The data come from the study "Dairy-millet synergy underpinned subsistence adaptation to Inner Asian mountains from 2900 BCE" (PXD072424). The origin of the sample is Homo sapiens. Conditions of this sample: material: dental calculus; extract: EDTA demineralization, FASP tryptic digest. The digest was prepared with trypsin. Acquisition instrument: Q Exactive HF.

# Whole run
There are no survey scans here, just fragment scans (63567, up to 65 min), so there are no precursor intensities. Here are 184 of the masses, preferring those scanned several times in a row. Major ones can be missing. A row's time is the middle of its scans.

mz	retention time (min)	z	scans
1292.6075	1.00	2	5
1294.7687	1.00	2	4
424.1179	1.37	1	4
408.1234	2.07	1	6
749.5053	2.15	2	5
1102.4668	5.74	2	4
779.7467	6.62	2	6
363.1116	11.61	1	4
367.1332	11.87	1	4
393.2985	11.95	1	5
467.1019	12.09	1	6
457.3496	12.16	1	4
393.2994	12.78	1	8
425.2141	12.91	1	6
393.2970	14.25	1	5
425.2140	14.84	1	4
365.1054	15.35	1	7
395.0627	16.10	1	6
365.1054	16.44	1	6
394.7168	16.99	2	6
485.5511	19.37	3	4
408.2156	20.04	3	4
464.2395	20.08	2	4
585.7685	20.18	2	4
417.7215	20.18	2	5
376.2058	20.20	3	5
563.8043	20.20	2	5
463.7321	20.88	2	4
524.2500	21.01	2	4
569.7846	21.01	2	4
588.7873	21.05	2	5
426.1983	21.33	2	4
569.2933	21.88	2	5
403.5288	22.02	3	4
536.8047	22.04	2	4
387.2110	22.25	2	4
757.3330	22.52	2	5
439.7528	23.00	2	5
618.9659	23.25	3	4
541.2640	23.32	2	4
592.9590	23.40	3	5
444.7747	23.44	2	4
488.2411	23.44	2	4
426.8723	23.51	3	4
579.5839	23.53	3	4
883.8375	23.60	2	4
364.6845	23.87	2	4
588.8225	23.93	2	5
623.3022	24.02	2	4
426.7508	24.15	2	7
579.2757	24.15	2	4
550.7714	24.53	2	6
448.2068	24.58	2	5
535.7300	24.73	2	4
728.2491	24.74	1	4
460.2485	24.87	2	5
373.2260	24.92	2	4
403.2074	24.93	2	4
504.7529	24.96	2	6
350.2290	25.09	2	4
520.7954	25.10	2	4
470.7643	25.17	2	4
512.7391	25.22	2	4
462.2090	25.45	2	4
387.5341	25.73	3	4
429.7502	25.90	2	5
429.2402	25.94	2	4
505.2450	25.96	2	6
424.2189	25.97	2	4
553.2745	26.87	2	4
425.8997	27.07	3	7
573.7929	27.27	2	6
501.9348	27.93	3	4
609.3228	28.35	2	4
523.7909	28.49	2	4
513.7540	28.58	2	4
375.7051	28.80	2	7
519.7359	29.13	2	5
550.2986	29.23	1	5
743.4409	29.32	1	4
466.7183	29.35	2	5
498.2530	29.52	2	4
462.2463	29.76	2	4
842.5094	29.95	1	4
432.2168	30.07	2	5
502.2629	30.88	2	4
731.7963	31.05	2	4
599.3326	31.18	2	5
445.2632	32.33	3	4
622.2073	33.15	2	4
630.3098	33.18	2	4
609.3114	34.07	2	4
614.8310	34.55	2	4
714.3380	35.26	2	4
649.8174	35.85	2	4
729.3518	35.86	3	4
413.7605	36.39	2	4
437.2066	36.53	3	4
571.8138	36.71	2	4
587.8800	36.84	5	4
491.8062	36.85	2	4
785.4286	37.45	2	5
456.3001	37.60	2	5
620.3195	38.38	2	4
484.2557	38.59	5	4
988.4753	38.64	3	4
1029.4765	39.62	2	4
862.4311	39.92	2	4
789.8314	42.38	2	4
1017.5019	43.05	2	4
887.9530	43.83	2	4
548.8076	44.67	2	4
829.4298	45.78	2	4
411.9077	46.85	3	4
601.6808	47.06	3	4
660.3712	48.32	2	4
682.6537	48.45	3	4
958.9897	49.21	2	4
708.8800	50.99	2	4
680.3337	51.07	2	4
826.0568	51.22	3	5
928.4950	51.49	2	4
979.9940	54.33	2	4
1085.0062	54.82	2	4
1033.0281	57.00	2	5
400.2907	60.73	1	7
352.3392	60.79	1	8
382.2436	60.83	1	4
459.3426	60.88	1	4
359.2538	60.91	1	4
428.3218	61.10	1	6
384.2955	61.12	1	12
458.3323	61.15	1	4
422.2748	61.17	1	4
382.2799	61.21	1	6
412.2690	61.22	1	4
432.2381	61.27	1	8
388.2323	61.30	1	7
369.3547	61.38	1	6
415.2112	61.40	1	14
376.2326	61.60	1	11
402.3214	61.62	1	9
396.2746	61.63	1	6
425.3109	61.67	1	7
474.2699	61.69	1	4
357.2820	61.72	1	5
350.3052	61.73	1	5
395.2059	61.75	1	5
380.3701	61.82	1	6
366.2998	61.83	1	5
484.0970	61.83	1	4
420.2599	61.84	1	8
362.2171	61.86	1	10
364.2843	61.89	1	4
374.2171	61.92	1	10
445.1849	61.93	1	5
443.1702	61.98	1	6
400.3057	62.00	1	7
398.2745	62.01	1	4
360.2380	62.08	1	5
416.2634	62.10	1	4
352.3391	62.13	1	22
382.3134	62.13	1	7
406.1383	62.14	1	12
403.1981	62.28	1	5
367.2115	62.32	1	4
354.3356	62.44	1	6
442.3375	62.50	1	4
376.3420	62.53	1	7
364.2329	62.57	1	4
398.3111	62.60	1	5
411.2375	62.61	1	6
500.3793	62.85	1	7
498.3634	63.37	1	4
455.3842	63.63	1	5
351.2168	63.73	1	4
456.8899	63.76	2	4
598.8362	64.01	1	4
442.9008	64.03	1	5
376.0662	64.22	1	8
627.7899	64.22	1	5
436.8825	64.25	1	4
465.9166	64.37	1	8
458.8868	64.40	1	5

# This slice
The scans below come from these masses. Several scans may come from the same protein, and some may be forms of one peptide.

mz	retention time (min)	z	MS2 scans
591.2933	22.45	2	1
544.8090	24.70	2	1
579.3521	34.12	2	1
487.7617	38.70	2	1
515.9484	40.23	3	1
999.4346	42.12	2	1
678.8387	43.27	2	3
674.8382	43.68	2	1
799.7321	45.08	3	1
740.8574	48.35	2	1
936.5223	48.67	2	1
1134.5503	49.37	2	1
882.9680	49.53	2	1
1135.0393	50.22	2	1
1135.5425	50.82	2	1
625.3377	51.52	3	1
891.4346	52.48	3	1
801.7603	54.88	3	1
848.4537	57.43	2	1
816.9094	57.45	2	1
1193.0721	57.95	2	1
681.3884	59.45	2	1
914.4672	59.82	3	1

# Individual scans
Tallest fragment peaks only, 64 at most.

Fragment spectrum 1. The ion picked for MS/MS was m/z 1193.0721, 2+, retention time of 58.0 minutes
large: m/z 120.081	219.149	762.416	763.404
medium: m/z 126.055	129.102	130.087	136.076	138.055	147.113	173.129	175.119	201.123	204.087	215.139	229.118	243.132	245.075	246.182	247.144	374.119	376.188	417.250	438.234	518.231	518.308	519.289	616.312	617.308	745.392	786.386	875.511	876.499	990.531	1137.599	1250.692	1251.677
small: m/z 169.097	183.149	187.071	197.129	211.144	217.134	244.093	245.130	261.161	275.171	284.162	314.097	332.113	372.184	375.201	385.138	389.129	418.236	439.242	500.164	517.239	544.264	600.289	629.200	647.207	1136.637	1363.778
Ion assignments:
147.113  y(1)
246.182  y(2)
418.236  y(4)
519.289  y(5)
763.404  y(7)
876.499  y(8)
990.531  y(9)
1137.599  y(10)
1250.692  y(11)
1363.778  y(12)
247.144  b(2)
376.188  b(3)
129.102  y(1)-H2O
130.087  y(1)-NH3
745.392  y(7)-H2O
219.149  a(2)
183.149  int IP-CO
187.071  int DA
201.123  int VE-CO
211.144  int IP
217.134  int PF-CO
229.118  int VE
245.130  int PF
261.161  int LF
332.113  int ESD
374.119  int DEE
518.231  int PFTGN[Deamidated]
120.081  imm. F
Leading candidate: FVESDADEELLFNIPFTGN[Deamidated]VK - 85% / FVESDADEELLFN[Deamidated]IPFTGNVK - 10%
The fragments leave the site open.

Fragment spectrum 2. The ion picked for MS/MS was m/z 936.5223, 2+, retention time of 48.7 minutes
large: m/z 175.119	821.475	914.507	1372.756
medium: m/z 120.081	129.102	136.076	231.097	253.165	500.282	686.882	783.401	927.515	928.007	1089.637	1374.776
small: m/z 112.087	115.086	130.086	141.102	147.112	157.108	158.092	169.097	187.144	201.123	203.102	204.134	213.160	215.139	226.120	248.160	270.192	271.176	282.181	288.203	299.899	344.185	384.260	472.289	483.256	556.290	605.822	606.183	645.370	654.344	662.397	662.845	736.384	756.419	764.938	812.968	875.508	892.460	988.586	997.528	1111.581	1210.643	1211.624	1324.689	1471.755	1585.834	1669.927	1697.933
Ion assignments:
175.119  y(1)
288.203  y(2)
662.397  y(5)
875.508  y(7)
988.586  y(8)
1089.637  y(9)
1372.756  y(12)
686.882  y(12)^2
764.938  y(13)^2
821.475  y(14)^2
231.097  b(2)
344.185  b(3)
500.282  b(4)
783.401  b(7)
997.528  b(9)
1111.581  b(10)
556.290  b(10)^2
1210.643  b(11)
605.822  b(11)^2
1324.689  b(12)
662.845  b(12)^2
1471.755  b(13)
736.384  b(13)^2
1697.933  b(15)
157.108  y(1)-H2O
158.092  y(1)-NH3
270.192  y(2)-H2O
271.176  y(2)-NH3
384.260  y(3)-NH3
645.370  y(5)-NH3
756.419  y(13)-NH3^2
812.968  y(14)-NH3^2
483.256  b(4)-NH3
203.102  a(2)
472.289  a(4)
1669.927  a(15)
927.515  precursor-H2O^2
928.007  precursor-NH3^2
187.144  int TL-CO
215.139  int TL
112.087  imm. R-NH3
120.081  imm. F
Leading candidate: TELRPGETLNVNFLLR - 99%

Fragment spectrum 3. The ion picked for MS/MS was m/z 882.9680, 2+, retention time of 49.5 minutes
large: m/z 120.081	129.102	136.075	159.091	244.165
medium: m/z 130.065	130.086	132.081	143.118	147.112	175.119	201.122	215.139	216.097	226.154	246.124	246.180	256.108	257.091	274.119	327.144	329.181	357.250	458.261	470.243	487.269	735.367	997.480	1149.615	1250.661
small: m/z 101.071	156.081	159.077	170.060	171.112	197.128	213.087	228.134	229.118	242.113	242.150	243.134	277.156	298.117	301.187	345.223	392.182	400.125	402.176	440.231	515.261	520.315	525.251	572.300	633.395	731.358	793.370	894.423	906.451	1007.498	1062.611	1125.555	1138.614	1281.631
Ion assignments:
147.112  y(1)
244.165  y(2)
357.250  y(3)
520.315  y(4)
633.395  y(5)
1149.615  y(10)
1250.661  y(11)
274.119  b(2)
402.176  b(4)
515.261  b(5)
129.102  y(1)-H2O
130.086  y(1)-NH3
226.154  y(2)-H2O
256.108  b(2)-H2O
327.144  b(3)-H2O
246.124  a(2)
487.269  a(5)
143.118  int GL-CO
159.077  int SA
171.112  int GL
197.128  int LT-H2O
201.122  int DL-CO
215.139  int LT
216.097  int SQ
228.134  int QV
229.118  int DL
242.150  int AGL
277.156  int LY
329.181  int SAGL
392.182  int DLY
101.071  imm. Q
136.075  imm. Y
159.091  imm. W
Leading candidate: WSAGLTSSQVDLYIPK - 90%

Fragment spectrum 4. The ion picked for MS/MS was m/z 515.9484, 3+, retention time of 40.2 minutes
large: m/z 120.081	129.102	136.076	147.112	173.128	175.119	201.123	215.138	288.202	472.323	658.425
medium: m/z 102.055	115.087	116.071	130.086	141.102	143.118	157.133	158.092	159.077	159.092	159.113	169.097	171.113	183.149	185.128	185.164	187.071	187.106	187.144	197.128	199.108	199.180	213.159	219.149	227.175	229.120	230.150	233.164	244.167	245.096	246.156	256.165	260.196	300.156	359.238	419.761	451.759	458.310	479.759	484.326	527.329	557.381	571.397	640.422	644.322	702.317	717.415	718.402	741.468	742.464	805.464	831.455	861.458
Ion assignments:
175.119  y(1)
246.156  y(2)
359.238  y(3)
472.323  y(4)
571.397  y(5)
658.425  y(6)
805.464  y(7)
451.759  y(8)^2
230.150  b(2)
644.322  b(6)
158.092  y(1)-NH3
640.422  y(6)-H2O
419.761  y(8)-CH4SO^2
300.156  int N[Deamidated]AL
Leading candidate: TKN[Deamidated]ALDPM[Oxidation]SVLLAR - 90%

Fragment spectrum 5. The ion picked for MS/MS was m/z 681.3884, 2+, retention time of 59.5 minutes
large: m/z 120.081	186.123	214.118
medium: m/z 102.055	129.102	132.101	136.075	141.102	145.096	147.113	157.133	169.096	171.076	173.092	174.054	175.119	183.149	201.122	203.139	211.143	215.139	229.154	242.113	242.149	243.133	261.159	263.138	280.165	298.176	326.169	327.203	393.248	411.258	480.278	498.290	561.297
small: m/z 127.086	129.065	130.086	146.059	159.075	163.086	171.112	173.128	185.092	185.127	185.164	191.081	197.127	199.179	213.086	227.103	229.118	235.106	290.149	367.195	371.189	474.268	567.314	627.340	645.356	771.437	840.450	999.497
Ion assignments:
132.101  y(1)
203.139  y(2)
214.118  b(2)
327.203  b(3)
474.268  b(4)
561.297  b(5)
771.437  b(7)
185.127  y(2)-H2O
840.450  b(8)-H2O
186.123  a(2)
280.165  int SPL-H2O
298.176  int SPL
411.258  int PLSI
498.290  int PLSIS
120.081  imm. F
Leading candidate: NVIFSPLSISTAL - 99%

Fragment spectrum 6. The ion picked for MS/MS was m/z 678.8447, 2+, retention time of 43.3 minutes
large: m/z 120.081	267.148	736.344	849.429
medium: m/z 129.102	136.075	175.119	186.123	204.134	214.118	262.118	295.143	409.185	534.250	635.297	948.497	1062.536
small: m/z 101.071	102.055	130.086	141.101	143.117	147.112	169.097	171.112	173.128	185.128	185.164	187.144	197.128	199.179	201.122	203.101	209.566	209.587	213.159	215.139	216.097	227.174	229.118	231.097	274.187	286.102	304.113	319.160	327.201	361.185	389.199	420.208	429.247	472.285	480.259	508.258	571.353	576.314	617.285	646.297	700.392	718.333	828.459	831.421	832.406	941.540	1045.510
Ion assignments:
147.112  y(1)
204.134  y(2)
319.160  y(3)
420.208  y(4)
534.250  y(5)
635.297  y(6)
736.344  y(7)
849.429  y(8)
948.497  y(9)
1062.536  y(10)
295.143  b(2)
409.185  b(3)
508.258  b(4)
129.102  y(1)-H2O
130.086  y(1)-NH3
186.123  y(2)-H2O
617.285  y(6)-H2O
718.333  y(7)-H2O
831.421  y(8)-H2O
832.406  y(8)-NH3
1045.510  y(10)-NH3
267.148  a(2)
480.259  a(4)
185.164  int VL-CO
187.144  int LT-CO
197.128  int LT-H2O
203.101  int TT
213.159  int VL
214.118  int NV
215.139  int LT
216.097  int TN
262.118  int FN
327.201  int NVL
361.185  int FNV
120.081  imm. F
Leading candidate: FFNVLTTNTDGK - 99%

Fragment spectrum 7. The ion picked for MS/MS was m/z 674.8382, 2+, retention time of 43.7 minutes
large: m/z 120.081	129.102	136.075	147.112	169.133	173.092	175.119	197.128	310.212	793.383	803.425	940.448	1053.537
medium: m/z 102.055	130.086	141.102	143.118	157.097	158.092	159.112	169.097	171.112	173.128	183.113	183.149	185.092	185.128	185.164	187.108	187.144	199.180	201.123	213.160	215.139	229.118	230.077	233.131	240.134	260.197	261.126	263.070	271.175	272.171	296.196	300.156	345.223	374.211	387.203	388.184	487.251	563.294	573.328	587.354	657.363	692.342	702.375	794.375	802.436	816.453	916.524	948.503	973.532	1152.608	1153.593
Ion assignments:
175.119  y(1)
345.223  y(3)
587.354  y(5)
702.375  y(6)
803.425  y(7)
973.532  y(9)
229.118  b(2)
158.092  y(1)-NH3
271.175  y(2)-NH3
201.123  a(2)
Leading candidate: LN[Deamidated]M[Oxidation]GITDLQ[Deamidated]GLR - 98%

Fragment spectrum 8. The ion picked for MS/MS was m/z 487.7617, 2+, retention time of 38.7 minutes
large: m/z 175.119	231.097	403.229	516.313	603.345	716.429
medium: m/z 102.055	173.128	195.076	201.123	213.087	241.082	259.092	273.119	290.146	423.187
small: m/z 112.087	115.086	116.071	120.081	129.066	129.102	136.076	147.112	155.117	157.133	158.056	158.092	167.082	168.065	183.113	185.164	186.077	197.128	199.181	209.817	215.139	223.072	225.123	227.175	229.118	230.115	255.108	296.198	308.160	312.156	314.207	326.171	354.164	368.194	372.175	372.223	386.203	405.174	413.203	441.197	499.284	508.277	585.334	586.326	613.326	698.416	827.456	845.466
Ion assignments:
175.119  y(1)
290.146  y(2)
403.229  y(3)
516.313  y(4)
603.345  y(5)
716.429  y(6)
845.466  y(7)
259.092  b(2)
372.175  b(3)
158.092  y(1)-NH3
273.119  y(2)-NH3
386.203  y(3)-NH3
499.284  y(4)-NH3
585.334  y(5)-H2O
698.416  y(6)-H2O
827.456  y(7)-H2O
241.082  b(2)-H2O
354.164  b(3)-H2O
441.197  b(4)-H2O
102.055  a(1)
231.097  a(2)
173.128  int LS-CO
183.113  int LS-H2O
199.181  int LL-CO
201.123  int LS
227.175  int LL
229.118  int LD
296.198  int LSL-H2O
314.207  int LSL
112.087  imm. R-NH3
Leading candidate: EQ[Deamidated]LSLLDR - 99%

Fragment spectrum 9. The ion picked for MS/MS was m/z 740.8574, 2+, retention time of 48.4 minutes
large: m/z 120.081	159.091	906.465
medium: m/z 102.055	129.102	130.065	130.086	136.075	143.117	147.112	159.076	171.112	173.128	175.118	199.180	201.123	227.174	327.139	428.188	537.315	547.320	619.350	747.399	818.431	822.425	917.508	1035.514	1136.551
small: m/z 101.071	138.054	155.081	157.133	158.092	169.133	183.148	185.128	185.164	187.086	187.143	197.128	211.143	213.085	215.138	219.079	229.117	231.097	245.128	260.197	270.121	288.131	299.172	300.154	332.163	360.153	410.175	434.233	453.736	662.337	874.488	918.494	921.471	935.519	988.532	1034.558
Ion assignments:
175.118  y(1)
434.233  y(4)
547.320  y(5)
662.337  y(6)
906.465  y(8)
453.736  y(8)^2
1035.514  y(9)
1136.551  y(10)
159.076  b(2)
158.092  y(1)-NH3
327.139  b(3)-H2O
428.188  b(4)-H2O
157.133  int LA-CO
185.128  int LA
201.123  int DL-CO
213.085  int TQ[Deamidated]-H2O
229.117  int DL
231.097  int TQ[Deamidated]
245.128  int PF
270.121  int TW-H2O
288.131  int TW
300.154  int DLA
360.153  int PFD
120.081  imm. F
159.091  imm. W
Leading candidate: GTWTQ[Deamidated]PFDLASTR - 99%

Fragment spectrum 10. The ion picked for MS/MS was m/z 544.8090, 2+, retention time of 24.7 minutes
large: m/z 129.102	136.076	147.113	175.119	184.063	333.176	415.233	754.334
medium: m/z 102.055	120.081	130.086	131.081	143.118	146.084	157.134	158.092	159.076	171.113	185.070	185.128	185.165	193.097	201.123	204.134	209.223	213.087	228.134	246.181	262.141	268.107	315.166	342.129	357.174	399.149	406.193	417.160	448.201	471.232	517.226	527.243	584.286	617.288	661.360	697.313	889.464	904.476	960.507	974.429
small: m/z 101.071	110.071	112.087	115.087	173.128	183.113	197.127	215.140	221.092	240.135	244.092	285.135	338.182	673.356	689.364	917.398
Ion assignments:
175.119  y(1)
661.360  y(7)
889.464  y(9)
960.507  y(10)
315.166  b(3)
158.092  y(1)-NH3
183.113  b(2)-NH3
112.087  imm. R-NH3
Leading candidate: KADLSGITGAR - 85%

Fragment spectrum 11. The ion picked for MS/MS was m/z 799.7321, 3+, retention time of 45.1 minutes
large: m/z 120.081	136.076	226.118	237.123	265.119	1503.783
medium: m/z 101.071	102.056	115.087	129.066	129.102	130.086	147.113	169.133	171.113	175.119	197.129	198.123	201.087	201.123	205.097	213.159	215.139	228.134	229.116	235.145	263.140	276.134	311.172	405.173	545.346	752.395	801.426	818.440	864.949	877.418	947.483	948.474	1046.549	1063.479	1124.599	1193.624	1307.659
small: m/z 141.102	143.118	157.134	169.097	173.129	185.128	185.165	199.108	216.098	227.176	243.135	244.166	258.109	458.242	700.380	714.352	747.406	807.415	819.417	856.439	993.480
Ion assignments:
147.113  y(1)
545.346  y(4)
747.406  y(6)
818.440  y(7)
947.483  y(8)
1046.549  y(9)
1193.624  y(10)
1307.659  y(11)
1503.783  y(13)
752.395  y(13)^2
864.949  y(15)^2
265.119  b(2)
129.102  y(1)-H2O
130.086  y(1)-NH3
807.415  y(14)-H2O^2
856.439  y(15)-NH3^2
237.123  a(2)
129.066  int GA
169.133  int PV-CO
197.129  int PV
198.123  int PQ-CO
201.087  int AE
205.097  int FG
215.139  int Q[Deamidated]I-CO
226.118  int PQ
243.135  int Q[Deamidated]I
258.109  int GAE
276.134  int FGA
311.172  int PVN
458.242  int PVNF
101.071  imm. Q
102.056  imm. E
120.081  imm. F
136.076  imm. Y
Leading candidate: TYFGAEPQPVNFVEASDQ[Deamidated]IRK - 95%

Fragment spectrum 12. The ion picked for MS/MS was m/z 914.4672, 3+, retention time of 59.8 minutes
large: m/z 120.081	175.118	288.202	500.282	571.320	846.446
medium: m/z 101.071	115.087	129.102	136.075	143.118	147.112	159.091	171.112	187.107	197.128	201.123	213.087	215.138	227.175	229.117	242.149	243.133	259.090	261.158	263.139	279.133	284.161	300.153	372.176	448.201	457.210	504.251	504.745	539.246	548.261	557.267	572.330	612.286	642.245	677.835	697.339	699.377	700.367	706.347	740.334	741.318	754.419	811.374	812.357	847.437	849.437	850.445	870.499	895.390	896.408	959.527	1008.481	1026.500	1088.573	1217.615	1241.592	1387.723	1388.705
Ion assignments:
175.118  y(1)
288.202  y(2)
500.282  y(4)
571.320  y(5)
699.377  y(6)
846.446  y(7)
959.527  y(8)
1088.573  y(9)
1217.615  y(10)
1387.723  y(12)
741.318  b(6)
812.357  b(7)
457.210  b(8)^2
1026.500  b(9)
557.267  b(10)^2
1241.592  b(11)
677.835  b(12)^2
706.347  b(13)^2
849.437  y(15)-H2O^2
895.390  b(8)-H2O
448.201  b(8)-H2O^2
1008.481  b(9)-H2O
504.745  b(9)-H2O^2
548.261  b(10)-H2O^2
612.286  b(11)-H2O^2
697.339  b(13)-H2O^2
143.118  int VA-CO
171.112  int VA
197.128  int TL-H2O
201.123  int LS
213.087  int PD
215.138  int TL
229.117  int DL
242.149  int QL
243.133  int LQ[Deamidated]
259.090  int Q[Deamidated]E
261.158  int LF
300.153  int GLQ[Deamidated]
372.176  int LQ[Deamidated]E
101.071  imm. Q
120.081  imm. F
Leading candidate: HQ[Deamidated]M[Oxidation]DLVATLSQLGLQ[Deamidated]ELFQAPDLR - 95%

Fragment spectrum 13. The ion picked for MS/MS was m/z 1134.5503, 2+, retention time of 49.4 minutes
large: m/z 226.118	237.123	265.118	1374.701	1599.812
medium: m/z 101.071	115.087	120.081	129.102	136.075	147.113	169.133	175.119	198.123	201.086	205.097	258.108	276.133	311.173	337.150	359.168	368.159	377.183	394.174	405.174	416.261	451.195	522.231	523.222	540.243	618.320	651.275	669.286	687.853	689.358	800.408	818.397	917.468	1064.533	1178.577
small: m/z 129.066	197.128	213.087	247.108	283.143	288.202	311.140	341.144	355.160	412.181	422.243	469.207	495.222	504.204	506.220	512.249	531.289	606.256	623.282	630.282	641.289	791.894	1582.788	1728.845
Against scan 11, the neutral mass is about 129.09 Da lighter. Recurring here: scan 11's b(2). Shifted by that mass: scan 11's y(4) to 416.261 (y(3) here), y(6) to 618.320 (y(5) here), y(7) to 689.358 (y(6) here), y(8) to 818.397 (y(7) here), y(9) to 917.468 (y(8) here).
Ion assignments:
175.119  y(1)
288.202  y(2)
416.261  y(3)
531.289  y(4)
618.320  y(5)
689.358  y(6)
818.397  y(7)
917.468  y(8)
1064.533  y(9)
1178.577  y(10)
1374.701  y(12)
687.853  y(12)^2
1599.812  y(14)
800.408  y(14)^2
1728.845  y(15)
265.118  b(2)
412.181  b(3)
469.207  b(4)
540.243  b(5)
669.286  b(6)
1582.788  y(14)-NH3
791.894  y(14)-NH3^2
247.108  b(2)-H2O
394.174  b(3)-H2O
451.195  b(4)-H2O
522.231  b(5)-H2O
651.275  b(6)-H2O
237.123  a(2)
512.249  a(5)
641.289  a(6)
129.066  int GA
169.133  int PV-CO
197.128  int PV
198.123  int PQ-CO
201.086  int AE
205.097  int FG
226.118  int PQ
258.108  int GAE
276.133  int FGA
283.143  int YF-CO
311.140  int YF
311.173  int PVN
337.150  int EPQ-H2O
355.160  int EPQ
368.159  int YFG
405.174  int FGAE
101.071  imm. Q
120.081  imm. F
136.075  imm. Y
Leading candidate: TYFGAEPQPVNFVEASDQIR - 99%

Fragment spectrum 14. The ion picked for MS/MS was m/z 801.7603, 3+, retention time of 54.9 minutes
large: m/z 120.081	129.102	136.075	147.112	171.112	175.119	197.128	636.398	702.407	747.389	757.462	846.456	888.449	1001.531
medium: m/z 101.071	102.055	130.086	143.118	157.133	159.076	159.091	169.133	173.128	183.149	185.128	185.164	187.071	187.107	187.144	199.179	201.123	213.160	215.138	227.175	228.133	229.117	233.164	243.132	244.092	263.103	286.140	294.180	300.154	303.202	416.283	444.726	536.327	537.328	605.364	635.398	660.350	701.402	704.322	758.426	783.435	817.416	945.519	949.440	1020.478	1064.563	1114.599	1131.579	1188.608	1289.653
Ion assignments: no ion series assigned
Leading candidate: no reliable match

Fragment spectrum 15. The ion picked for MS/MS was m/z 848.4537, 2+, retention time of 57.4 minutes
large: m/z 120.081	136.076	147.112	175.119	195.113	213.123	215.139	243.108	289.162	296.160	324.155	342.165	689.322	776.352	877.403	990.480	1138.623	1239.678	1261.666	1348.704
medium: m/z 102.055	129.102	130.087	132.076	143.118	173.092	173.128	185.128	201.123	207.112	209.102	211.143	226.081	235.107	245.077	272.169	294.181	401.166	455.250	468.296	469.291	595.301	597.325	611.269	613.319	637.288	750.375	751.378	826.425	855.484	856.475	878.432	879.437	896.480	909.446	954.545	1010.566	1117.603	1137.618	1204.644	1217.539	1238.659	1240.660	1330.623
Ion assignments:
175.119  y(1)
272.169  y(2)
855.484  y(7)
954.545  y(8)
1117.603  y(9)
1204.644  y(10)
1261.666  y(11)
1348.704  y(12)
235.107  b(2)
207.112  a(2)
120.081  imm. F
136.076  imm. Y
Leading candidate: FSISGSYVLDQ[Deamidated]ILPR - 95%

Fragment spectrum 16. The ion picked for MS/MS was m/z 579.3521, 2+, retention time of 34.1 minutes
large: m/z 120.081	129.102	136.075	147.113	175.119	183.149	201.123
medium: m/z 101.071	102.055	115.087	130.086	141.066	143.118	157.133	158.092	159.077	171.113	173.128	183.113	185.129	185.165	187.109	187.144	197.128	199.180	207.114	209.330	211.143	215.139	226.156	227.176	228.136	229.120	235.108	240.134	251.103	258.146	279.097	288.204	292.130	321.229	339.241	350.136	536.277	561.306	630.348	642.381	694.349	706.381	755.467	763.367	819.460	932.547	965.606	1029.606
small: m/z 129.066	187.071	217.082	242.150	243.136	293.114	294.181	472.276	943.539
Ion assignments:
147.113  y(1)
536.277  y(4)
706.381  y(6)
819.460  y(7)
932.547  y(8)
1029.606  y(9)
226.156  b(2)
339.241  b(3)
129.102  y(1)-H2O
130.086  y(1)-NH3
258.146  y(2)-H2O
472.276  y(4)-CH4SO
642.381  y(6)-CH4SO
755.467  y(7)-CH4SO
965.606  y(9)-CH4SO
321.229  b(3)-H2O
Leading candidate: KPIIGILM[Oxidation]Q[Deamidated]K - 90%

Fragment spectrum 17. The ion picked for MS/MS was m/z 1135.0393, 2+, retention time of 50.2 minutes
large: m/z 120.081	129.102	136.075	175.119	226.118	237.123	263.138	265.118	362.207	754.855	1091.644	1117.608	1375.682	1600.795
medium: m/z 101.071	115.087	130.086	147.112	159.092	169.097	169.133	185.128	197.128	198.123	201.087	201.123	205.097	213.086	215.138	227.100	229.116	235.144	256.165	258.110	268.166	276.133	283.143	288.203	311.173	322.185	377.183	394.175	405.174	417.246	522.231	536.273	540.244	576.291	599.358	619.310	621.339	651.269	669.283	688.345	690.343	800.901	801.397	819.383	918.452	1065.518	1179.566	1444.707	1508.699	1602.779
Against scan 13, this peptide measures about 0.98 Da heavier. Recurring here: that scan's b(2), b(5), b(6), y(1) and y(2). Shifted by that mass: scan 13's y(3) to 417.246, y(5) to 619.310, y(6) to 690.343, y(7) to 819.383, y(8) to 918.452.
Ion assignments:
175.119  y(1)
288.203  y(2)
417.246  y(3)
619.310  y(5)
690.343  y(6)
819.383  y(7)
918.452  y(8)
1065.518  y(9)
1179.566  y(10)
1375.682  y(12)
688.345  y(12)^2
1600.795  y(14)
800.901  y(14)^2
265.118  b(2)
540.244  b(5)
669.283  b(6)
394.175  b(3)-H2O
522.231  b(5)-H2O
237.123  a(2)
169.133  int PV-CO
197.128  int PV
198.123  int PQ-CO
201.087  int AE
201.123  int VE-CO
205.097  int FG
226.118  int PQ
227.100  int EP
229.116  int VE
258.110  int GAE
276.133  int FGA
311.173  int PVN
405.174  int FGAE
101.071  imm. Q
120.081  imm. F
136.075  imm. Y
801.397  y(14)^2 isotope
Leading candidate: TYFGAEPQPVNFVEASDQ[Deamidated]IR - 99%

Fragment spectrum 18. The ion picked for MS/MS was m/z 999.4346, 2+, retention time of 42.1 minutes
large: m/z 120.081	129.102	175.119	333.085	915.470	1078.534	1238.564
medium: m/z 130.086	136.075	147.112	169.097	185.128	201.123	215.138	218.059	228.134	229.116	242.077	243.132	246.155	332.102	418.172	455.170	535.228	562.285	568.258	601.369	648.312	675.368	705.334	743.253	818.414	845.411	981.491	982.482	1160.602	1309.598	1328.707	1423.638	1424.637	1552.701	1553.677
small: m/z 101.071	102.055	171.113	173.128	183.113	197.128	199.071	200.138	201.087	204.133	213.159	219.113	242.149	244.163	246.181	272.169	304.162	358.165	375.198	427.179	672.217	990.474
Ion assignments:
175.119  y(1)
304.162  y(2)
375.198  y(3)
535.228  y(4)
648.312  y(5)
705.334  y(6)
818.414  y(7)
915.470  y(8)
1078.534  y(9)
1238.564  y(10)
1309.598  y(11)
1423.638  y(12)
218.059  b(2)
333.085  b(3)
171.113  int LG
201.087  int AE
201.123  int N[Deamidated]I-CO
215.138  int IE-CO
229.116  int N[Deamidated]I
243.132  int IE
102.055  imm. E
136.075  imm. Y
1424.637  y(12) isotope
Leading candidate: GC[Carbamidomethyl]N[Deamidated]IENAC[Carbamidomethyl]YPLGIC[Carbamidomethyl]AER - 75% / GC[Carbamidomethyl]NIEN[Deamidated]AC[Carbamidomethyl]YPLGIC[Carbamidomethyl]AER - 15% / GC[Carbamidomethyl]NIENAC[Carbamidomethyl]YPLGIC[Carbamidomethyl]AER picked at isotope +1 - 5%

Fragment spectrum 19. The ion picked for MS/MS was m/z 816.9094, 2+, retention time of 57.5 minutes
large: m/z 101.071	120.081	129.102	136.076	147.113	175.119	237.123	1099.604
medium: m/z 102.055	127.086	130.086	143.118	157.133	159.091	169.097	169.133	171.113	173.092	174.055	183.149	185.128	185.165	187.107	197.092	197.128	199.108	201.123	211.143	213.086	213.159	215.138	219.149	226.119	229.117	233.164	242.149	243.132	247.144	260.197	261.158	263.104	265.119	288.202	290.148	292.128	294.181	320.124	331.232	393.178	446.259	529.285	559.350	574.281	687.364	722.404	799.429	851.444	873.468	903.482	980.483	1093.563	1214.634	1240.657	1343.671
Ion assignments:
147.113  y(1)
260.197  y(2)
331.232  y(3)
446.259  y(4)
559.350  y(5)
722.404  y(6)
851.444  y(7)
980.483  y(8)
1093.563  y(9)
1240.657  y(10)
265.119  b(2)
393.178  b(3)
129.102  y(1)-H2O
130.086  y(1)-NH3
237.123  a(2)
101.071  imm. Q
102.055  imm. E
120.081  imm. F
136.076  imm. Y
Leading candidate: TYQFLQ[Deamidated]EYLDAIK - 99%

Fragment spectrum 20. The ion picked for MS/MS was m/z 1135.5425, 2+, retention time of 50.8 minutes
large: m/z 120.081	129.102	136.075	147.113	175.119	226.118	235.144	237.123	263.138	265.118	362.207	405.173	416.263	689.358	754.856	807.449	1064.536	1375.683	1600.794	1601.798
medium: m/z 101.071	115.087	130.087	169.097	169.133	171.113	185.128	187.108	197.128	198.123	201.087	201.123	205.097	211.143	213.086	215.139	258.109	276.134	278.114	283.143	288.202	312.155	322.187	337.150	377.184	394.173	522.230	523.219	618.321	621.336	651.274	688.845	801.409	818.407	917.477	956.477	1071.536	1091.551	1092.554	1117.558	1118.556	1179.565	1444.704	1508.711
Ion assignments:
175.119  y(1)
288.202  y(2)
416.263  y(3)
618.321  y(5)
689.358  y(6)
818.407  y(7)
917.477  y(8)
1064.536  y(9)
1179.565  y(10)
1375.683  y(12)
1600.794  y(14)
265.118  b(2)
394.173  b(3)-H2O
522.230  b(5)-H2O
651.274  b(6)-H2O
237.123  a(2)
258.109  int GAE
276.134  int FGA
312.155  int PVN[Deamidated]
101.071  imm. Q
120.081  imm. F
136.075  imm. Y
1601.798  y(14) isotope
Leading candidate: TYFGAEPQPVN[Deamidated]FVEASDQIR picked at isotope +1 - 90%

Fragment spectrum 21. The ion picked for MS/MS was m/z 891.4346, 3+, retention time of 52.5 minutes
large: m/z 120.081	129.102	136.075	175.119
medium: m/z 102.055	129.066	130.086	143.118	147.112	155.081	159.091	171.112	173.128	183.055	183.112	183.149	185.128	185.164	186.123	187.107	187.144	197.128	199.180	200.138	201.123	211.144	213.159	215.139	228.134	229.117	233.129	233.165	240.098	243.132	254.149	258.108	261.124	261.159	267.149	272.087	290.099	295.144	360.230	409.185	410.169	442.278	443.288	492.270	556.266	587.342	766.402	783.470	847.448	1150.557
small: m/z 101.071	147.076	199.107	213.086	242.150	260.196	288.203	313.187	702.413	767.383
Ion assignments: no ion series assigned
Leading candidate: no confident match

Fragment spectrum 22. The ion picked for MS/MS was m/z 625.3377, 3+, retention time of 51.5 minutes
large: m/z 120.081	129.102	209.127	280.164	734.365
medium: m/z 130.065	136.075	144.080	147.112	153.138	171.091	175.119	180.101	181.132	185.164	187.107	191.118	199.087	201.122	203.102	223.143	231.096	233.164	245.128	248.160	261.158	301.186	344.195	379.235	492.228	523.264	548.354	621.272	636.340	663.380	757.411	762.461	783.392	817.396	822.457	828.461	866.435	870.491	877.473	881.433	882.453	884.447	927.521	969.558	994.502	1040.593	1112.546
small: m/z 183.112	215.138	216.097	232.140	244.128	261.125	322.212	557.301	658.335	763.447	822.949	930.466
Compared with scan 2, the neutral mass is about 1.96 Da heavier. Recurring here: that scan's b(2), b(7) and y(1). Shifted by that mass, divided by the ion's charge: scan 2's y(7) to 877.473, y(14)^2 to 822.457.
Ion assignments:
175.119  y(1)
548.354  y(4)
663.380  y(5)
877.473  y(7)
822.457  y(14)^2
231.096  b(2)
783.392  b(7)
884.447  b(8)
1112.546  b(10)
757.411  y(13)-NH3^2
636.340  b(6)-H2O
866.435  b(8)-H2O
203.102  a(2)
120.081  imm. F
Leading candidate: TELRPGETLN[Deamidated]VN[Deamidated]FLLR - 99%

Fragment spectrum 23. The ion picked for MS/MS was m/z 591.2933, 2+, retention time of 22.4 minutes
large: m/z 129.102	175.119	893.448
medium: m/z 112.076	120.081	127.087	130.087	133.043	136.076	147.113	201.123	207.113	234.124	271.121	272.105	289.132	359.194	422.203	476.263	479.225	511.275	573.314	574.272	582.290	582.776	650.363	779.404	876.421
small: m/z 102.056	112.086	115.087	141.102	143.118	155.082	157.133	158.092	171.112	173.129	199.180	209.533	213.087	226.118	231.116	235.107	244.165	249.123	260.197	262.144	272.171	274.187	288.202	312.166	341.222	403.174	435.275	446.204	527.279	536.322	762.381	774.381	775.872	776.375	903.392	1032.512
Ion assignments:
175.119  y(1)
288.202  y(2)
435.275  y(3)
536.322  y(4)
650.363  y(5)
779.404  y(6)
893.448  y(7)
511.275  y(8)^2
289.132  b(2)
403.174  b(3)
158.092  y(1)-NH3
762.381  y(6)-NH3
876.421  y(7)-NH3
271.121  b(2)-H2O
272.105  b(2)-NH3
133.043  a(1)
582.290  precursor-H2O^2
582.776  precursor-NH3^2
249.123  int TF
112.086  imm. R-NH3
120.081  imm. F
Leading candidate: C[Carbamidomethyl]KNQ[Deamidated]NTFLR - 95%

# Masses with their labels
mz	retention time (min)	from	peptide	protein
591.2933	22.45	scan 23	C[Carbamidomethyl]KNQ[Deamidated]NTFLR	RNASE3
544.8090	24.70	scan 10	KADLSGITGAR	SERPINA3
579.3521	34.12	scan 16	KPIIGILM[Oxidation]Q[Deamidated]K	GGH
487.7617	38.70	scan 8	EQ[Deamidated]LSLLDR	SERPINA3
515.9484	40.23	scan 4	TKN[Deamidated]ALDPM[Oxidation]SVLLAR	PRCP
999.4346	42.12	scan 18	GC[Carbamidomethyl]N[Deamidated]IENAC[Carbamidomethyl]YPLGIC[Carbamidomethyl]AER (modification uncertain)	CDA
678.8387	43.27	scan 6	FFNVLTTNTDGK	GGH
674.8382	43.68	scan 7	LN[Deamidated]M[Oxidation]GITDLQ[Deamidated]GLR	C4A (or a close relative)
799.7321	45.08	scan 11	TYFGAEPQPVNFVEASDQ[Deamidated]IRK	SERPINB10
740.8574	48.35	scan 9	GTWTQ[Deamidated]PFDLASTR	SERPINA6
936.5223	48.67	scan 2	TELRPGETLNVNFLLR	C3
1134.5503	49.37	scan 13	TYFGAEPQPVNFVEASDQIR	SERPINB10
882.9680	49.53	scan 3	WSAGLTSSQVDLYIPK	SERPINA6
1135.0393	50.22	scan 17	TYFGAEPQPVNFVEASDQ[Deamidated]IR	SERPINB10
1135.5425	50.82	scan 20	TYFGAEPQPVN[Deamidated]FVEASDQIR picked at isotope +1	SERPINB10
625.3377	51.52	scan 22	TELRPGETLN[Deamidated]VN[Deamidated]FLLR	C3
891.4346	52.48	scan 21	unassigned	-
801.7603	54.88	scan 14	unassigned	-
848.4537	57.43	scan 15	FSISGSYVLDQ[Deamidated]ILPR	SERPINA4
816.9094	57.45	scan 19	TYQFLQ[Deamidated]EYLDAIK	SERPINB4
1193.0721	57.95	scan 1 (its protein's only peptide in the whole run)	FVESDADEELLFNIPFTGN[Deamidated]VK (site uncertain)	PITHD1 (rests on one peptide)
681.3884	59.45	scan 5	NVIFSPLSISTAL	SERPINA3
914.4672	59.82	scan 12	HQ[Deamidated]M[Oxidation]DLVATLSQLGLQ[Deamidated]ELFQAPDLR	SERPINF2

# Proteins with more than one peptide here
- Scans 3 and 9: 2 peptides of Corticosteroid-binding globulin (SERPINA6, P08185). These scans cover residues 205-217 and 288-303 of its 405 residues.
- Scans 5, 8 and 10: 3 peptides of Alpha-1-antichymotrypsin (SERPINA3, P01011). These scans cover residues 72-84, 145-152 and 340-350 of its 423 residues.
- Scans 6 and 16: 2 peptides of Gamma-glutamyl hydrolase (GGH, Q92820). These scans cover residues 33-42 and 213-224 of its 318 residues.
- Scans 11, 13, 17 and 20: 2 peptides of Serpin B10 (SERPINB10, P48595). These scans cover residues 132-152 of its 397 residues.